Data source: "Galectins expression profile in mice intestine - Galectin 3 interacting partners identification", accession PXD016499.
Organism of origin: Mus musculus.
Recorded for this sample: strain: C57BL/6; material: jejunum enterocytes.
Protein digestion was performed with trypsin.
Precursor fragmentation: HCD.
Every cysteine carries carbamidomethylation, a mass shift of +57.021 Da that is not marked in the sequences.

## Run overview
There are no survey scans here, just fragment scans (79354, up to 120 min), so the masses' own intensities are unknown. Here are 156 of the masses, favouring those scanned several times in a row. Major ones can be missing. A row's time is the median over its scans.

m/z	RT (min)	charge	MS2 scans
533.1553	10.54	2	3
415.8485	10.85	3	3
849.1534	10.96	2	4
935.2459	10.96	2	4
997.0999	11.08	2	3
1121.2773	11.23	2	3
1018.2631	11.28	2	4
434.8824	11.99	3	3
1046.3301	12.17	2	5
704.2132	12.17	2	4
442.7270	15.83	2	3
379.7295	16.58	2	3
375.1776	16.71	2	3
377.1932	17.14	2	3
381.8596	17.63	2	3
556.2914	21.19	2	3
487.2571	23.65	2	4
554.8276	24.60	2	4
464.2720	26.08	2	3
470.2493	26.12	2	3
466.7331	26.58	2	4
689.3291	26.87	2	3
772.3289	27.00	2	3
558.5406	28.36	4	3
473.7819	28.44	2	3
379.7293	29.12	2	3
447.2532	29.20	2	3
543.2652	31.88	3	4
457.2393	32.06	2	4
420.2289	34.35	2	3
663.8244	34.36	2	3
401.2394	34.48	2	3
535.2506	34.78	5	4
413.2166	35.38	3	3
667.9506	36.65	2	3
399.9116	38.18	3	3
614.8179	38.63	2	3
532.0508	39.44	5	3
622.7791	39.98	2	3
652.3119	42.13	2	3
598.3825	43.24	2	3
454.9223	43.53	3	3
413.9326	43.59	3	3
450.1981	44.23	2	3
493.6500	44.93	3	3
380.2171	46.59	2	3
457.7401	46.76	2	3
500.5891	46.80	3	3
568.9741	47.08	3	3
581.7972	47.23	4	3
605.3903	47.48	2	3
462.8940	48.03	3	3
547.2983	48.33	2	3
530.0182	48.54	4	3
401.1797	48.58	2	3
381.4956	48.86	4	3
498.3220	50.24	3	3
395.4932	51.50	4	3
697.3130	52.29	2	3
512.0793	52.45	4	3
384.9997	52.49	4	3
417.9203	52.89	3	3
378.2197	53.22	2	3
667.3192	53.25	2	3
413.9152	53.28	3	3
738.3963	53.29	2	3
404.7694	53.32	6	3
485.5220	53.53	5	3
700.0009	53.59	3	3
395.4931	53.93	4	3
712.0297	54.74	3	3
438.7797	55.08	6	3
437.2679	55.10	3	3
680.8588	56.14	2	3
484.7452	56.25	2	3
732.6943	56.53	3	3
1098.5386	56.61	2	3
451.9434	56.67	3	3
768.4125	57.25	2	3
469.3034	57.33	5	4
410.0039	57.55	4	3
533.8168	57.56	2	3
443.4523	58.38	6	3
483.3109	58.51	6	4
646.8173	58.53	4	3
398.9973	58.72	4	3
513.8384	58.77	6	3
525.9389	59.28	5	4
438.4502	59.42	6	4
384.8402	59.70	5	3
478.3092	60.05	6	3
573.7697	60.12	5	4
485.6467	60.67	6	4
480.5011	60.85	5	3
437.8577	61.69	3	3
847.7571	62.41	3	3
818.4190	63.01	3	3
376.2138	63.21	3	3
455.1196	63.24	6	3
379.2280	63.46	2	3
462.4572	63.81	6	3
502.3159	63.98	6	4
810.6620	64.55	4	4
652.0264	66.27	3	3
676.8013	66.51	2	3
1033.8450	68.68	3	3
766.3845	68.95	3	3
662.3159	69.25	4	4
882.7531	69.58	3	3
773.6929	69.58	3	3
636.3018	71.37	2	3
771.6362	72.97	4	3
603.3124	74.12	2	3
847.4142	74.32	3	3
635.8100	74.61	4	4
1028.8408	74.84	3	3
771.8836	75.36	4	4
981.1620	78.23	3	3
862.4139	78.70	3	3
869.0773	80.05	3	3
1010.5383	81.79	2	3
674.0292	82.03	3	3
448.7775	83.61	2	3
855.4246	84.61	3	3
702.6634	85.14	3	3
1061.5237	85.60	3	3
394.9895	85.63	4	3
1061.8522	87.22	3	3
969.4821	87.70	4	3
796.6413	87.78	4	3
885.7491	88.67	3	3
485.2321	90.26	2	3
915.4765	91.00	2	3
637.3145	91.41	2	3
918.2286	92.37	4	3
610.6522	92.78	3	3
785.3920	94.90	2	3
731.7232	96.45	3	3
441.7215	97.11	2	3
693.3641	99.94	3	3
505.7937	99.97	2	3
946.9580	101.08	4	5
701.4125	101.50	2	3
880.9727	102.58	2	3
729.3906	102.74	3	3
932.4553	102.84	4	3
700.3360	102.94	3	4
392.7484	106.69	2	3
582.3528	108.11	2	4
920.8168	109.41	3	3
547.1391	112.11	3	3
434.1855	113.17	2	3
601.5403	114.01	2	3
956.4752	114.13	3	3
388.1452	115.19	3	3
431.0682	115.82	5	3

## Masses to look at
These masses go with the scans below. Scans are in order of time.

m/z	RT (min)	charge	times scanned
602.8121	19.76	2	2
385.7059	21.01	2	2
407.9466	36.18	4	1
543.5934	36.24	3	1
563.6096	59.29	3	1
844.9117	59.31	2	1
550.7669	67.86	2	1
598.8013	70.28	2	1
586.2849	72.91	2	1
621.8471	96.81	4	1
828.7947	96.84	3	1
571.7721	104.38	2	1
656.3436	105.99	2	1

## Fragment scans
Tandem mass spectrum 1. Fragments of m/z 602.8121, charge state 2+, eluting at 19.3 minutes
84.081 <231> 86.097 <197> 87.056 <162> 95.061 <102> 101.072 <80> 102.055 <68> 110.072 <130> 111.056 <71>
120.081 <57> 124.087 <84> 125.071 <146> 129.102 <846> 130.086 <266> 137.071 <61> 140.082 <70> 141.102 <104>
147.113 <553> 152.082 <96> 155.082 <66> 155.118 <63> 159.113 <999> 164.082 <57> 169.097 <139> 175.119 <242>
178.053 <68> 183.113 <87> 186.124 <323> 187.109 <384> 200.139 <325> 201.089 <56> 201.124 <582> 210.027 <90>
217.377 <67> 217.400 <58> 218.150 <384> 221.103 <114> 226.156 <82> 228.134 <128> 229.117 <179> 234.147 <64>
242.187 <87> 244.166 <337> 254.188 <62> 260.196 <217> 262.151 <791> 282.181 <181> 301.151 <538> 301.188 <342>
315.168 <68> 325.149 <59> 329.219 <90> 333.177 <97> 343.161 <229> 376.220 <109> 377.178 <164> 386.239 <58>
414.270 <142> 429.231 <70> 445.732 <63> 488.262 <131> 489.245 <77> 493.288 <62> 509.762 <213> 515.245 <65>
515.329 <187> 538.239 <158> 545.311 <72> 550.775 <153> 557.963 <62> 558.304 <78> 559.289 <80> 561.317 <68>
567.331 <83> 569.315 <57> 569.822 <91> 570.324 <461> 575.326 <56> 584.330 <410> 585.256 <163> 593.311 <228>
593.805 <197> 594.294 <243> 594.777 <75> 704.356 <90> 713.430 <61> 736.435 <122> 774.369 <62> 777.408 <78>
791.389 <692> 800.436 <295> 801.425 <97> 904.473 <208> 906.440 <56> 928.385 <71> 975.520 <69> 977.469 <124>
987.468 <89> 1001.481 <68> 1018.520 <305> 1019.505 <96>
Matches:
- SVNISENKDAK, 99%
Annotated peaks:
a2 159.113
y1-H2O 129.102
y7 791.389
y2-NH3 201.124
y1 147.113
b3 301.151
b2 187.109
y2 218.150
y2-H2O 200.139
y9 1018.520
y1-NH3 130.086
parent-NH3^2 594.294
immonium K-NH3 84.081
y9^2 509.762
y8 904.473
immonium L/I 86.097
parent-H2O^2 593.805
immonium N 87.056
b2-H2O 169.097
y3 333.177
y6 704.356
b9 987.468
y3-H2O 315.168
immonium E 102.055
y9-NH3 1001.481
y7-NH3 774.369

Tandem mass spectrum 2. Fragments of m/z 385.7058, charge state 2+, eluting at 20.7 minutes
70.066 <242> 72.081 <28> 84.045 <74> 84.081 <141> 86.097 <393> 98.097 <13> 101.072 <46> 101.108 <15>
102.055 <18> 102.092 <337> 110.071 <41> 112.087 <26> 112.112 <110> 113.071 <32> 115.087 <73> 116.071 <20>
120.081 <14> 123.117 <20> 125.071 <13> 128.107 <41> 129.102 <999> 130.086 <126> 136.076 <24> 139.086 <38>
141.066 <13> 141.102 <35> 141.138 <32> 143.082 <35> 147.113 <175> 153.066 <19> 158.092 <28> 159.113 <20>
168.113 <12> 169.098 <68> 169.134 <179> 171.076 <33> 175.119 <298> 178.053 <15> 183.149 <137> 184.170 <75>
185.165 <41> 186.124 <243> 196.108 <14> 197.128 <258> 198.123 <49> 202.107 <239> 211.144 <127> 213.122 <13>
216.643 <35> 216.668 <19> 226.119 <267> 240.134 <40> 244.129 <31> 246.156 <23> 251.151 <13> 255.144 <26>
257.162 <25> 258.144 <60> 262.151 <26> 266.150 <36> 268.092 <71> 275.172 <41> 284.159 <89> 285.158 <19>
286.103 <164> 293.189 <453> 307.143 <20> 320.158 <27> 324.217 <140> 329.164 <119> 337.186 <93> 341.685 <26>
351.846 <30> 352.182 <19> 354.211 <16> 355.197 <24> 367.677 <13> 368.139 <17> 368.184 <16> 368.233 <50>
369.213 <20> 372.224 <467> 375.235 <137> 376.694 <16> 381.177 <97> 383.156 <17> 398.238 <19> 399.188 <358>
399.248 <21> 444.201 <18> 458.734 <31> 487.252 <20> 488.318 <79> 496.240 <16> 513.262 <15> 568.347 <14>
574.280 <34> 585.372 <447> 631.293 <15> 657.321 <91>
Matches: none found

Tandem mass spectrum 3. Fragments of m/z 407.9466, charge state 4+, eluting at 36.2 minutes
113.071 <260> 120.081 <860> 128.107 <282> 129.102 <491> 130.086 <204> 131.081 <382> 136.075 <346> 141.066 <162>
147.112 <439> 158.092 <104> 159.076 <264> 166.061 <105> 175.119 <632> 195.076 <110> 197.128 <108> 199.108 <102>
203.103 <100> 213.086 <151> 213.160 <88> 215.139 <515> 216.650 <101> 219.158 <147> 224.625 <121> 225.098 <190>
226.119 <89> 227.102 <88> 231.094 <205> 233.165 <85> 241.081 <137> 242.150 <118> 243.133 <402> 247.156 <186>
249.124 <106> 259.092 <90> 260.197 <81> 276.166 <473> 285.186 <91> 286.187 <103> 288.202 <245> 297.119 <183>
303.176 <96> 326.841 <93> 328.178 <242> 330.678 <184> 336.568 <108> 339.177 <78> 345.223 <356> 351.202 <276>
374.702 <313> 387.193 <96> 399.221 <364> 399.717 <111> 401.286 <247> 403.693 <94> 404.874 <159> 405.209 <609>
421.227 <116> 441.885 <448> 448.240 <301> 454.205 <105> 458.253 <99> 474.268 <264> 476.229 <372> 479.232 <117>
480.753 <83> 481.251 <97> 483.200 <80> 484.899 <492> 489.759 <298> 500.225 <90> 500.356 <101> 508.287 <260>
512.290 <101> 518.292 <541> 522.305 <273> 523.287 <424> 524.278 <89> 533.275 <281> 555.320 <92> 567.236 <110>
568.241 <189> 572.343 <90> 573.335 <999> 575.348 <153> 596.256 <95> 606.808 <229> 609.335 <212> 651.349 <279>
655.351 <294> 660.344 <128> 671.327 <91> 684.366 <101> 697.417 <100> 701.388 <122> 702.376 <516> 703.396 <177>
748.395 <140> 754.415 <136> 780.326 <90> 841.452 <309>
Matches:
- GTEEFSHSVHIETR, 99%
Annotated peaks:
immonium F 120.081
y1 175.119
y3 405.209
y4 518.292
y2 276.166
a2 131.081
y7 841.452
y8^2 489.759
y5 655.351
y9^2 533.275
b2 159.076
y5^2 328.178
y10^2 606.808
b2-H2O 141.066
y10^3 404.874
y6 754.415
y7^2 421.227
y1-NH3 158.092
y8-NH3^2 481.251
y3-H2O 387.193
parent-NH3^4 403.693
y8^3 326.841
y11^2 671.327
y8-H2O^2 480.753
Probable second peptide in the scan: NKPCITYGLR (3+), giving y2 288.202, y3 345.223, b4 500.225, y4 508.287, y5 609.335

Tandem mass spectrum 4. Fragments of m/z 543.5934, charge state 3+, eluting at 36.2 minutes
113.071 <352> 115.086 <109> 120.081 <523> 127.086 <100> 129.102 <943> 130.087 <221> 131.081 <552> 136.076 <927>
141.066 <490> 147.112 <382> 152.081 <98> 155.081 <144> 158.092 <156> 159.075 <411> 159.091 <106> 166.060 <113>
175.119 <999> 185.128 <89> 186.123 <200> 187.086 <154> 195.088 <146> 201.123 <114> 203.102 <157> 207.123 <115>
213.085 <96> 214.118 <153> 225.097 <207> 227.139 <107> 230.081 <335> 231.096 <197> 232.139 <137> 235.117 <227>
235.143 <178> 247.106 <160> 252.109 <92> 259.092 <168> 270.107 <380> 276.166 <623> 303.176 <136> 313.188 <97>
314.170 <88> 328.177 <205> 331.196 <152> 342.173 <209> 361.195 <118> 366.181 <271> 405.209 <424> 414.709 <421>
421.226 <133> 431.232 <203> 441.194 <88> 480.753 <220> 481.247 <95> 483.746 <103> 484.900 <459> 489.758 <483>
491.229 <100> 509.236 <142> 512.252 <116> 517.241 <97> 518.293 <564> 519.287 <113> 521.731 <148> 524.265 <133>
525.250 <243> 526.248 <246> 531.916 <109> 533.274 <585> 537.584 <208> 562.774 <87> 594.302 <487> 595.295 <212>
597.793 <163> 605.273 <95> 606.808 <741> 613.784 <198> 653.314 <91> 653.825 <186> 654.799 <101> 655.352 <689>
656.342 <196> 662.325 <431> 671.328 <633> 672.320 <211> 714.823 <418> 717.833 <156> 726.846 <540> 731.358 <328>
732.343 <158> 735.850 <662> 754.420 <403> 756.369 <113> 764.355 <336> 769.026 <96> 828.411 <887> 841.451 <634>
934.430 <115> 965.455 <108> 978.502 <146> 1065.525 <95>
Same neutral mass as scan 3, at another charge and at about the same time. Recurring here: that scan's y5^2, y6, y7, y7^2, y8^2, y9^2, y10^2 and y11^2.
Matches:
- GTEEFSHSVHIETR, 99%
Annotated peaks:
y1 175.119
y10^2 606.808
y5 655.352
y12^2 735.850
y7 841.451
y11^2 671.328
y2 276.166
y9^2 533.274
y4 518.293
a2 131.081
y12-H2O^2 726.846
immonium F 120.081
b2-H2O 141.066
y8^2 489.758
y11-H2O^2 662.325
y3 405.209
b2 159.075
y6 754.420
b3-H2O 270.107
y8-H2O^2 480.753
parent-H2O^3 537.584
internal-SH 225.097
y5^2 328.177
internal-TE 231.096
internal-EE 259.092
internal-TE-CO 203.102
y1-NH3 158.092
y8 978.502
y9-H2O^2 524.265
y7^2 421.226
internal-TE-H2O 213.085
y8-NH3^2 481.247

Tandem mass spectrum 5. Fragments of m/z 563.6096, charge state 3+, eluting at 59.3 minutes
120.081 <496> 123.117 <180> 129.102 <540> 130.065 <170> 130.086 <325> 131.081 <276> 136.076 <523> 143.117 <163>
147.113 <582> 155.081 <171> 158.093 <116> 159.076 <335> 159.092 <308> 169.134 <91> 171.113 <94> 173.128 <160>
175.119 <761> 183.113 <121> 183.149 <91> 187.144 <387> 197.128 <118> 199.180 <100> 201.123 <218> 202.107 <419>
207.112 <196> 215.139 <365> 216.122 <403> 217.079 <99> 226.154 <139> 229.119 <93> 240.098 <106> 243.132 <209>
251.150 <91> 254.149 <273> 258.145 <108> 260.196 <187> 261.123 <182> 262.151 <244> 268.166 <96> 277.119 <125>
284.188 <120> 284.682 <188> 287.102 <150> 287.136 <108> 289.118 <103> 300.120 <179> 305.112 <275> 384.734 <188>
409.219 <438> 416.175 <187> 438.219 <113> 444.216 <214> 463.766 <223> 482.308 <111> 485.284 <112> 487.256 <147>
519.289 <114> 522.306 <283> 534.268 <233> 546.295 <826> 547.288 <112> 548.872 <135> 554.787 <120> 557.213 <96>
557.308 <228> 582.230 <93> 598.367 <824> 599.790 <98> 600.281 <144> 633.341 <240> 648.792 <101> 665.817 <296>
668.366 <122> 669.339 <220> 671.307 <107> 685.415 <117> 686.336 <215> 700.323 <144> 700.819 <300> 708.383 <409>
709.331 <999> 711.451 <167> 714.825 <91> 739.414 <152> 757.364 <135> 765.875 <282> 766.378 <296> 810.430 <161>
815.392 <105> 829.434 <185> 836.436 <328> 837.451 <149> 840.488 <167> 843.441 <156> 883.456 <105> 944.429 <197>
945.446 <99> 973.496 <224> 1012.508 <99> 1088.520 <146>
Matches:
- GTLSNQDHQWLFSR, 99%
Annotated peaks:
y11^2 709.331
y1 175.119
immonium F 120.081
y3 409.219
y5 708.383
b2 159.076
y6 836.436
immonium W 159.092
y11-NH3^2 700.819
y10^2 665.817
y12^2+i 766.378
y4 522.306
y12^2 765.875
a2 131.081
b3-H2O 254.149
y2 262.151
internal-WLFS 534.268
y7 973.496
y7^2 487.256
y8 1088.520
y9-NH3^2 600.281
y11-H2O^2 700.323
y12-NH3^2 757.364
y1-NH3 158.093
y9-H2O^2 599.790

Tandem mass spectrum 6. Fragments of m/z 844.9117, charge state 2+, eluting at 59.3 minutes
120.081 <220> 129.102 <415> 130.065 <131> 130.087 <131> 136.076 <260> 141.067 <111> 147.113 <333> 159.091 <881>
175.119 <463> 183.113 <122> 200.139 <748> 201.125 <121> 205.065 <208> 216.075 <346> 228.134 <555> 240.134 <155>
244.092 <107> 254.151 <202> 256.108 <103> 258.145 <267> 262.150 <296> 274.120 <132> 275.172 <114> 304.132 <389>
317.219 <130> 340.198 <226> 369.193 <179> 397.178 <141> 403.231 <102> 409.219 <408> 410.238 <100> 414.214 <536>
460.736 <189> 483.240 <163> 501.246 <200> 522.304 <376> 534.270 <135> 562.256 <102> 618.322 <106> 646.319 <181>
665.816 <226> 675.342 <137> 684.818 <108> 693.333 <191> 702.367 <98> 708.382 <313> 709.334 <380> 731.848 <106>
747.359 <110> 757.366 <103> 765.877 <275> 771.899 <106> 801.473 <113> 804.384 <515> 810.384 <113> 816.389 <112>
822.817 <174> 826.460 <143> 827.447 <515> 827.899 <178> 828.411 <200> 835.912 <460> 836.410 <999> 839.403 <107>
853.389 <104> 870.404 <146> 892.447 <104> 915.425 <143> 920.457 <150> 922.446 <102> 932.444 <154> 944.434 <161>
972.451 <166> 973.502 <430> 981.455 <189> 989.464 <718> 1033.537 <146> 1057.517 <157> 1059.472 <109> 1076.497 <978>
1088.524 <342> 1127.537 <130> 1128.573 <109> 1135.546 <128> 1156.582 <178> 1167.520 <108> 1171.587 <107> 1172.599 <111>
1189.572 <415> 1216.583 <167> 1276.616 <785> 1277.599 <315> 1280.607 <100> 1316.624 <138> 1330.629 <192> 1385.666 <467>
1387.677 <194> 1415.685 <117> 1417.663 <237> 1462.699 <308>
Same neutral mass as scan 5, at another charge and at about the same time. Recurring here: that scan's y3, y4, y5, y7, y8, y10^2, y11^2 and y12^2.
Matches:
- GTLSNQDHQWLFSR, 99%
Annotated peaks:
immonium W 159.091
y1 175.119
parent-H2O^2 835.912
y7 973.502
y3 409.219
y11^2 709.334
y4 522.304
y8 1088.524
y5 708.382
y2 262.150
y12^2 765.877
y11 1417.663
y10^2 665.816
immonium F 120.081
b3-H2O 254.151
y10 1330.629
y9 1216.583
internal-WLFS 534.270
b2-H2O 141.067
b10 1167.520
b8 853.389
y12-NH3^2 757.366
b11 1280.607

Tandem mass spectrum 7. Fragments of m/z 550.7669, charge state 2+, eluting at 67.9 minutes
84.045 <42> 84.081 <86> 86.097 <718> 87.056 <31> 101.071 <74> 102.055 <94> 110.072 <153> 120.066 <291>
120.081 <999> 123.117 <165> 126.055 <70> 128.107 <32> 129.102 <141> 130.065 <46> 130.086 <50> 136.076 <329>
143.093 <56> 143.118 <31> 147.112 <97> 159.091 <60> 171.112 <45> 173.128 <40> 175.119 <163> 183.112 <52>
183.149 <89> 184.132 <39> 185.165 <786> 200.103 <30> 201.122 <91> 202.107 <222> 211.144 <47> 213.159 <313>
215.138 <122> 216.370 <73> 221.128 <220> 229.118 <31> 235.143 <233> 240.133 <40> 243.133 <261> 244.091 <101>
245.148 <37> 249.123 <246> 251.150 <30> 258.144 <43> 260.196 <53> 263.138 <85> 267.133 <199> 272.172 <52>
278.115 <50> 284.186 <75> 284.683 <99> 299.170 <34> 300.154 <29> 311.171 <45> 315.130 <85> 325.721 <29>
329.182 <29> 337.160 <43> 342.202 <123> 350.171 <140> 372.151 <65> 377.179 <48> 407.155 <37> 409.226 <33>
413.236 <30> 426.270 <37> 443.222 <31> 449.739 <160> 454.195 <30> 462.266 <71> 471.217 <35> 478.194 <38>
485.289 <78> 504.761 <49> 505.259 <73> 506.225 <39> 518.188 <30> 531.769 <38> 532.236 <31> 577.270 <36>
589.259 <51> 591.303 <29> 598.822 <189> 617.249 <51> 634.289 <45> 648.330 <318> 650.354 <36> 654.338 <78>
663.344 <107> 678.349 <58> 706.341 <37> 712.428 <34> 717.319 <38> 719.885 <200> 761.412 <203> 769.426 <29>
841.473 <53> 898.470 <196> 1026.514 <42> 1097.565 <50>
Matches:
- VYNEAGVTFT, 99%
Annotated peaks:
immonium F 120.081
immonium Y 136.076
y1 120.066
y2-H2O 249.123
a2 235.143
y2 267.133
y3-H2O 350.171
y1-H2O 102.055
b2 263.138
internal-NEA 315.130
internal-NEAG 372.151
b6-NH3 617.249
b3 377.179
b6 634.289
internal-GVT 258.144
immonium E-H2O 84.045
internal-GVT-H2O 240.133
b4 506.225
internal-YNEA 478.194
y7-H2O 706.341
internal-YNE 407.155
b5 577.270
immonium N 87.056
internal-AGVT 329.182

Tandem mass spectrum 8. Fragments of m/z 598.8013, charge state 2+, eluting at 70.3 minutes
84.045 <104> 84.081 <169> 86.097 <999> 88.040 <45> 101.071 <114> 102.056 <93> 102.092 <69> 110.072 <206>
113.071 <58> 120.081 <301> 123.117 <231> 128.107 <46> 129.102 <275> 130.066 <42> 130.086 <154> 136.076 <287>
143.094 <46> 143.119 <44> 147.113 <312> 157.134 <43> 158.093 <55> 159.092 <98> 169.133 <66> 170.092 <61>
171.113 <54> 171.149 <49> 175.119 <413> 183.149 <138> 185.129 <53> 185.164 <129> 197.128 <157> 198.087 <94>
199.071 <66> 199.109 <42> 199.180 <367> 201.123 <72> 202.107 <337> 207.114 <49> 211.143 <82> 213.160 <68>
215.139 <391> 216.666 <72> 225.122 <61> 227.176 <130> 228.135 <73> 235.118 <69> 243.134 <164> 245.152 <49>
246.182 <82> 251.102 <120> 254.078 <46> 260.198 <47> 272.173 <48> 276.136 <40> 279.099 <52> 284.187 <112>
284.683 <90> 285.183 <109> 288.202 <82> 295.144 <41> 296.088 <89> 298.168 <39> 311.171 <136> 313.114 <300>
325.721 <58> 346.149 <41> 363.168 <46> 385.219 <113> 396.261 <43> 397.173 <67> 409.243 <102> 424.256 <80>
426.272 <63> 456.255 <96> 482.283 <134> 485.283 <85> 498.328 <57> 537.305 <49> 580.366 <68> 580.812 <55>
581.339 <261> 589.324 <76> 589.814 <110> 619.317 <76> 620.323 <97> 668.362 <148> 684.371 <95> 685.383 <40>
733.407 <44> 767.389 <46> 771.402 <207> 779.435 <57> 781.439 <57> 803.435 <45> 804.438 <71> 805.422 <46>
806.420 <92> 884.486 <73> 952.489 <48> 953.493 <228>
Matches:
- [Delta:H(2)C(2)]-NGDLSFQYVK, 80%
Annotated peaks:
immonium L/I 86.097
y1 147.113
immonium F 120.081
b3 313.114
immonium Y 136.076
y1-H2O 129.102
y6 771.402
immonium K-NH3 84.081
y1-NH3 130.086
immonium Q 101.071
immonium Q-NH3 84.045
y3 409.243
y5 684.371
b2 198.087
b3-NH3 296.088
y2 246.182
y7 884.486
a2 170.092
a1 113.071
y4 537.305
internal-SFQ 363.168
immonium D 88.040

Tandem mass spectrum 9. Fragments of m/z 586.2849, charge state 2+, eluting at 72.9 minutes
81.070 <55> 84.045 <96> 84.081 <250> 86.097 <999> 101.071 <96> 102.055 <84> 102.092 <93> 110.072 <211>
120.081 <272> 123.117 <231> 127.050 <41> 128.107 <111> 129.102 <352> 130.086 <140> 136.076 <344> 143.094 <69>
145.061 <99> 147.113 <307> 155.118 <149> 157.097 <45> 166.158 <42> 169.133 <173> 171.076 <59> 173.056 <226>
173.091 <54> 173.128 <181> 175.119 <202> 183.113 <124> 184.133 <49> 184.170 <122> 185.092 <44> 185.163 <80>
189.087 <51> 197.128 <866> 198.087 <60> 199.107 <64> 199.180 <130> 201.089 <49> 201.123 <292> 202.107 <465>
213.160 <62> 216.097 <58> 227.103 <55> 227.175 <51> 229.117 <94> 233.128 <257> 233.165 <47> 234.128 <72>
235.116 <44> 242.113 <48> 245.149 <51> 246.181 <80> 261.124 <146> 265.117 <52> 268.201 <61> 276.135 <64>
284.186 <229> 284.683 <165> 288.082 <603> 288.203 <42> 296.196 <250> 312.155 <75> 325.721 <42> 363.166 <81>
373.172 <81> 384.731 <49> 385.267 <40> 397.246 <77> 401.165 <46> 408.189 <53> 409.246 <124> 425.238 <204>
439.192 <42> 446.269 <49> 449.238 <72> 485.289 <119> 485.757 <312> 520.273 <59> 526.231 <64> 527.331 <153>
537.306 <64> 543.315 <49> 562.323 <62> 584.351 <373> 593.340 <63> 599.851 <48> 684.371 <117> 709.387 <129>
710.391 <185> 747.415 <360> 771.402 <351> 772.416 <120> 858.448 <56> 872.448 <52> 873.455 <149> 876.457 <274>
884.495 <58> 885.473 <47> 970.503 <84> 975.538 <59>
Matches:
- N[Deamidated]GDLSFQYVK, 98%
Annotated peaks:
immonium L/I 86.097
b3 288.082
y1-H2O 129.102
y6 771.402
immonium Y 136.076
y1 147.113
immonium F 120.081
immonium K-NH3 84.081
b2 173.056
y1-NH3 130.086
y3 409.246
y5 684.371
a2 145.061
immonium Q-NH3 84.045
immonium Q 101.071
internal-SFQ 363.166
a4 373.172
y2 246.181
internal-SFQY 526.231
y4 537.306
y4-NH3 520.273
y7 884.495
b4 401.165

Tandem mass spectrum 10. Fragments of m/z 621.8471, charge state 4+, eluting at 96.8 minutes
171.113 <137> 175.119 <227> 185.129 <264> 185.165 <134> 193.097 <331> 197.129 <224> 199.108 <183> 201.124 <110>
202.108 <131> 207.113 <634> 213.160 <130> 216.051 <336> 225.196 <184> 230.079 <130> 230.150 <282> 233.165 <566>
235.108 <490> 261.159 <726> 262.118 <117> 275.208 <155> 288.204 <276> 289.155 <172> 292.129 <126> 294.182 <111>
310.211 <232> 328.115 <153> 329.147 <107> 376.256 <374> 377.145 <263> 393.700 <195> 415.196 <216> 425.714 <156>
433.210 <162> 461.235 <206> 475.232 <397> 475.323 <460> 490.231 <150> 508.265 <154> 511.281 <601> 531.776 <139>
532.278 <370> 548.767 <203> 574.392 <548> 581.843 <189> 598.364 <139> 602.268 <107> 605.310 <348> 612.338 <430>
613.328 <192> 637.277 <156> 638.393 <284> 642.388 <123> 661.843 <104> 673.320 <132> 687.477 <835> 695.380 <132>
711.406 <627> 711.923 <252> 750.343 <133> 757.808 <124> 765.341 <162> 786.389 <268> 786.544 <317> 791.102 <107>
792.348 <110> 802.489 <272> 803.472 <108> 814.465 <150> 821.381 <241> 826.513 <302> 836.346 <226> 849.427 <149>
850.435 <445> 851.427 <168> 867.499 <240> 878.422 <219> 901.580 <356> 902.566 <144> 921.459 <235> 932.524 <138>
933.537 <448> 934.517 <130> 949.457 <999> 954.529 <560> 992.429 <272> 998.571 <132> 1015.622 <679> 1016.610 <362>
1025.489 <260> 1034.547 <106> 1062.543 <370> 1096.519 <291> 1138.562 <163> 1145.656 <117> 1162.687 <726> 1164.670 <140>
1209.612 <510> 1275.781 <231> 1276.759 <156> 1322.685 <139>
Matches:
- IASRPTCYLFLFNDVLVVTKK, 99%
Annotated peaks:
b8 949.457
y6 687.477
y10 1162.687
y9 1015.622
y5 574.392
b10 1209.612
y4 475.323
b8^2 475.232
y3 376.256
b9 1062.543
y8 901.580
b10^2 605.310
y7 786.544
y11^2 638.393
b7 786.389
b2 185.129
internal-FND 377.145
y12^2 711.923
a8 921.459
y11 1275.781
b7^2 393.700
y10^2 581.843
y2 275.208
internal-LFND 490.231
b11 1322.685
b9^2 531.776
y10-NH3 1145.656
y20^3 791.102
internal-NDV 329.147
a9 1034.547
b11^2 661.843

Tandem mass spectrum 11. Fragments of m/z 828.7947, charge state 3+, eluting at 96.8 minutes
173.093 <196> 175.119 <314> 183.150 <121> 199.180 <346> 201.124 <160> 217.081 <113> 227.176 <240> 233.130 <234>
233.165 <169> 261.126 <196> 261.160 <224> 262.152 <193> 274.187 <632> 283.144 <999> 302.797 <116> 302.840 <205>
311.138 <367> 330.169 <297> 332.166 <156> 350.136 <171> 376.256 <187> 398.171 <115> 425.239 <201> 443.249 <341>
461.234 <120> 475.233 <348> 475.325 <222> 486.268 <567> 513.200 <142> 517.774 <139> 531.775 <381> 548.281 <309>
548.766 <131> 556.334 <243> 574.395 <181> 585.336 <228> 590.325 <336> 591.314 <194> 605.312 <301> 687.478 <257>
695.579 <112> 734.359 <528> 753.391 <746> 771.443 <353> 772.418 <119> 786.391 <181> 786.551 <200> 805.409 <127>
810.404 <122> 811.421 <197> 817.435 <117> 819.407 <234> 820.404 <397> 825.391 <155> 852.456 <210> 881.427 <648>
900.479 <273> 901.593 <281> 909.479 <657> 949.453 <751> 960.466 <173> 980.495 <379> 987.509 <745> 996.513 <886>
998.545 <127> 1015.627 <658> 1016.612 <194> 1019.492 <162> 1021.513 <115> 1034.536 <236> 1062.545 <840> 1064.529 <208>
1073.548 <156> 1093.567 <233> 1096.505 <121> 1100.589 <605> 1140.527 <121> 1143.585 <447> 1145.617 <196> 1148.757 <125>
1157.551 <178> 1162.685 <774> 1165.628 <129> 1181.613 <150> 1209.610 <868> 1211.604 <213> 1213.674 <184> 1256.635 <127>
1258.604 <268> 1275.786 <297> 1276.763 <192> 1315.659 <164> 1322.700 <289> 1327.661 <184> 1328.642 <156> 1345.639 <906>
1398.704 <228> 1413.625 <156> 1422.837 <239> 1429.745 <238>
Same neutral mass as scan 10, at another charge and at about the same time. Recurring here: scan 10's y3, y4, y5, y6, y7, y9, y10 and y11.
Matches:
- IASRPTCYLFLFNDVLVVTKK, 99%
Annotated peaks:
b10 1209.610
b9 1062.545
y10 1162.685
b8 949.453
y9 1015.627
b9^2 531.775
b8^2 475.233
b10^2 605.312
y11 1275.786
b11 1322.700
y6 687.478
y12 1422.837
y4 475.325
y7 786.551
y3 376.256
y5 574.395
b7 786.391
a10 1181.613
Probable second peptide in the scan: LISEILSESVVPDVR (2+), giving y1 175.119, b2 227.176, y2 274.187, b4 443.249, y4 486.268, b5 556.334, y5 585.336, y7 771.443, y8 900.479, y9 987.509

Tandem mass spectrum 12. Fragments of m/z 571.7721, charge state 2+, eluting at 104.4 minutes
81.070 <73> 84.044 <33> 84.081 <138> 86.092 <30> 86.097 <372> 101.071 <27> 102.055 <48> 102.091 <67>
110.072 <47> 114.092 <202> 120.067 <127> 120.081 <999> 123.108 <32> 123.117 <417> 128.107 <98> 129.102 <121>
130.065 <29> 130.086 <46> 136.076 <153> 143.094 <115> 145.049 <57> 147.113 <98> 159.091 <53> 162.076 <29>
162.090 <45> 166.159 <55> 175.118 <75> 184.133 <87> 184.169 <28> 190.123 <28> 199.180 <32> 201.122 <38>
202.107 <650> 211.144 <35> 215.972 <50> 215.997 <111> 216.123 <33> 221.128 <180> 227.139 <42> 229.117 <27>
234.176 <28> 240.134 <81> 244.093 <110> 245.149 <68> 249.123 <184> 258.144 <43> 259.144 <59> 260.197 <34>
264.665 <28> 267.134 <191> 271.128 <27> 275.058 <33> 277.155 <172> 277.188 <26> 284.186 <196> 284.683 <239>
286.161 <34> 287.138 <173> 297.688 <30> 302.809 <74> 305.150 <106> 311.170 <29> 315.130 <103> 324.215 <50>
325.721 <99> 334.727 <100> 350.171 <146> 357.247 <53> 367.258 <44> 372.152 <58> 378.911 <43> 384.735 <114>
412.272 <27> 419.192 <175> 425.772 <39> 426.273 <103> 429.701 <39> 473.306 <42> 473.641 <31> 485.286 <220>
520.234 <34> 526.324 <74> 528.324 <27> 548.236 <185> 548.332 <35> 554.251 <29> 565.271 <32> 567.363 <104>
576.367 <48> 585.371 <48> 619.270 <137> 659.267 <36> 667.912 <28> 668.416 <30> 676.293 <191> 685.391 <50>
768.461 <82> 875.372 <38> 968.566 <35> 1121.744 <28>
Relative to scan 7, this peptide measures about 42.01 Da heavier. Recurring here: scan 7's y1 and y2. Moved by the same mass: scan 7's b2 to 305.150, b3 to 419.192, b4 to 548.236, b5 to 619.270, b6 to 676.293.
Matches:
- [Acetyl]-VYNEAGVTFT, 90%
Annotated peaks:
immonium F 120.081
a1 114.092
b6 676.293
y2 267.134
b4 548.236
y2-H2O 249.123
b3 419.192
b2-H2O 287.138
a2 277.155
immonium Y 136.076
y3-H2O 350.171
b5 619.270
y1 120.067
b2 305.150
internal-NEA 315.130
internal-GVT-H2O 240.134
internal-NEAG 372.152
y1-H2O 102.055
internal-GVT 258.144
b6-NH3 659.267
immonium E-H2O 84.044

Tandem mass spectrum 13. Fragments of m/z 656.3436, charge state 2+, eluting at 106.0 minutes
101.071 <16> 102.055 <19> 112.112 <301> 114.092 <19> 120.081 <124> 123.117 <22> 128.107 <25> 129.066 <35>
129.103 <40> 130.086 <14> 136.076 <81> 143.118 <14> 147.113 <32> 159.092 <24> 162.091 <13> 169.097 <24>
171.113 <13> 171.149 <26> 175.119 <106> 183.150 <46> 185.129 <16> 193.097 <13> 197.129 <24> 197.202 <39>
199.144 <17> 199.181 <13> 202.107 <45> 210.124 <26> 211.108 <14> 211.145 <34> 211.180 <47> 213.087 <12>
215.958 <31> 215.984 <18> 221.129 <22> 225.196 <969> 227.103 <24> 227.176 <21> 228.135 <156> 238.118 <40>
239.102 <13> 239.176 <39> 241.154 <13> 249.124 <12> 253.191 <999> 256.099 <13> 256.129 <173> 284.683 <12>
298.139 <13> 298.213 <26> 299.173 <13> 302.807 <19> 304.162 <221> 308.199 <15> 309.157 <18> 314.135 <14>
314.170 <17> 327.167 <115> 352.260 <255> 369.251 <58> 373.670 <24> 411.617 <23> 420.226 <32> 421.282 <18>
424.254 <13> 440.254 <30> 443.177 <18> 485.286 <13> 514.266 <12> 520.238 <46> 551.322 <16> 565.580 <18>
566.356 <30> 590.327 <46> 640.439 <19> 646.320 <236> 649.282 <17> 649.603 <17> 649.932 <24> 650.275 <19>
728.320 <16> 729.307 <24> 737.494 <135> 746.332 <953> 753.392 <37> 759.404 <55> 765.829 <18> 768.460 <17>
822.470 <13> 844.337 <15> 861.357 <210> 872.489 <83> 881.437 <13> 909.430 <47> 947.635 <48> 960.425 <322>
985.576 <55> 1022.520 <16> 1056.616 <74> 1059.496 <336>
Matches:
- [Delta:H(2)C(2)]-LLVVDPETDER, 85%
Annotated peaks:
b2 253.191
a2 225.196
y6 746.332
y9 1059.496
y8 960.425
a1 112.112
b3 352.260
y2 304.162
y7 861.357
y1 175.119
y4 520.238
b5 566.356
internal-VV-CO 171.149
y6-NH3 729.307
internal-PE 227.103
y6^2 373.670
immonium E 102.055
internal-DPET 443.177
internal-VVD 314.170
internal-VV 199.144
y5 649.282
y6-H2O 728.320
y7-NH3 844.337
internal-DP 213.087

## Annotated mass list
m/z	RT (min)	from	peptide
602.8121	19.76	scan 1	SVNISENKDAK
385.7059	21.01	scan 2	unknown
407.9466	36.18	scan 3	GTEEFSHSVHIETR
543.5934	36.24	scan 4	GTEEFSHSVHIETR
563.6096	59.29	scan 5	GTLSNQDHQWLFSR
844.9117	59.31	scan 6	GTLSNQDHQWLFSR
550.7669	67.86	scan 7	VYNEAGVTFT
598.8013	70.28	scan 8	[Delta:H(2)C(2)]-NGDLSFQYVK (uncertain)
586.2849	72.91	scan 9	N[Deamidated]GDLSFQYVK
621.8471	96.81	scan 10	IASRPTCYLFLFNDVLVVTKK
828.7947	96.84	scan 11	IASRPTCYLFLFNDVLVVTKK
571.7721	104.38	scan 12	[Acetyl]-VYNEAGVTFT
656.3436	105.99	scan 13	[Delta:H(2)C(2)]-LLVVDPETDER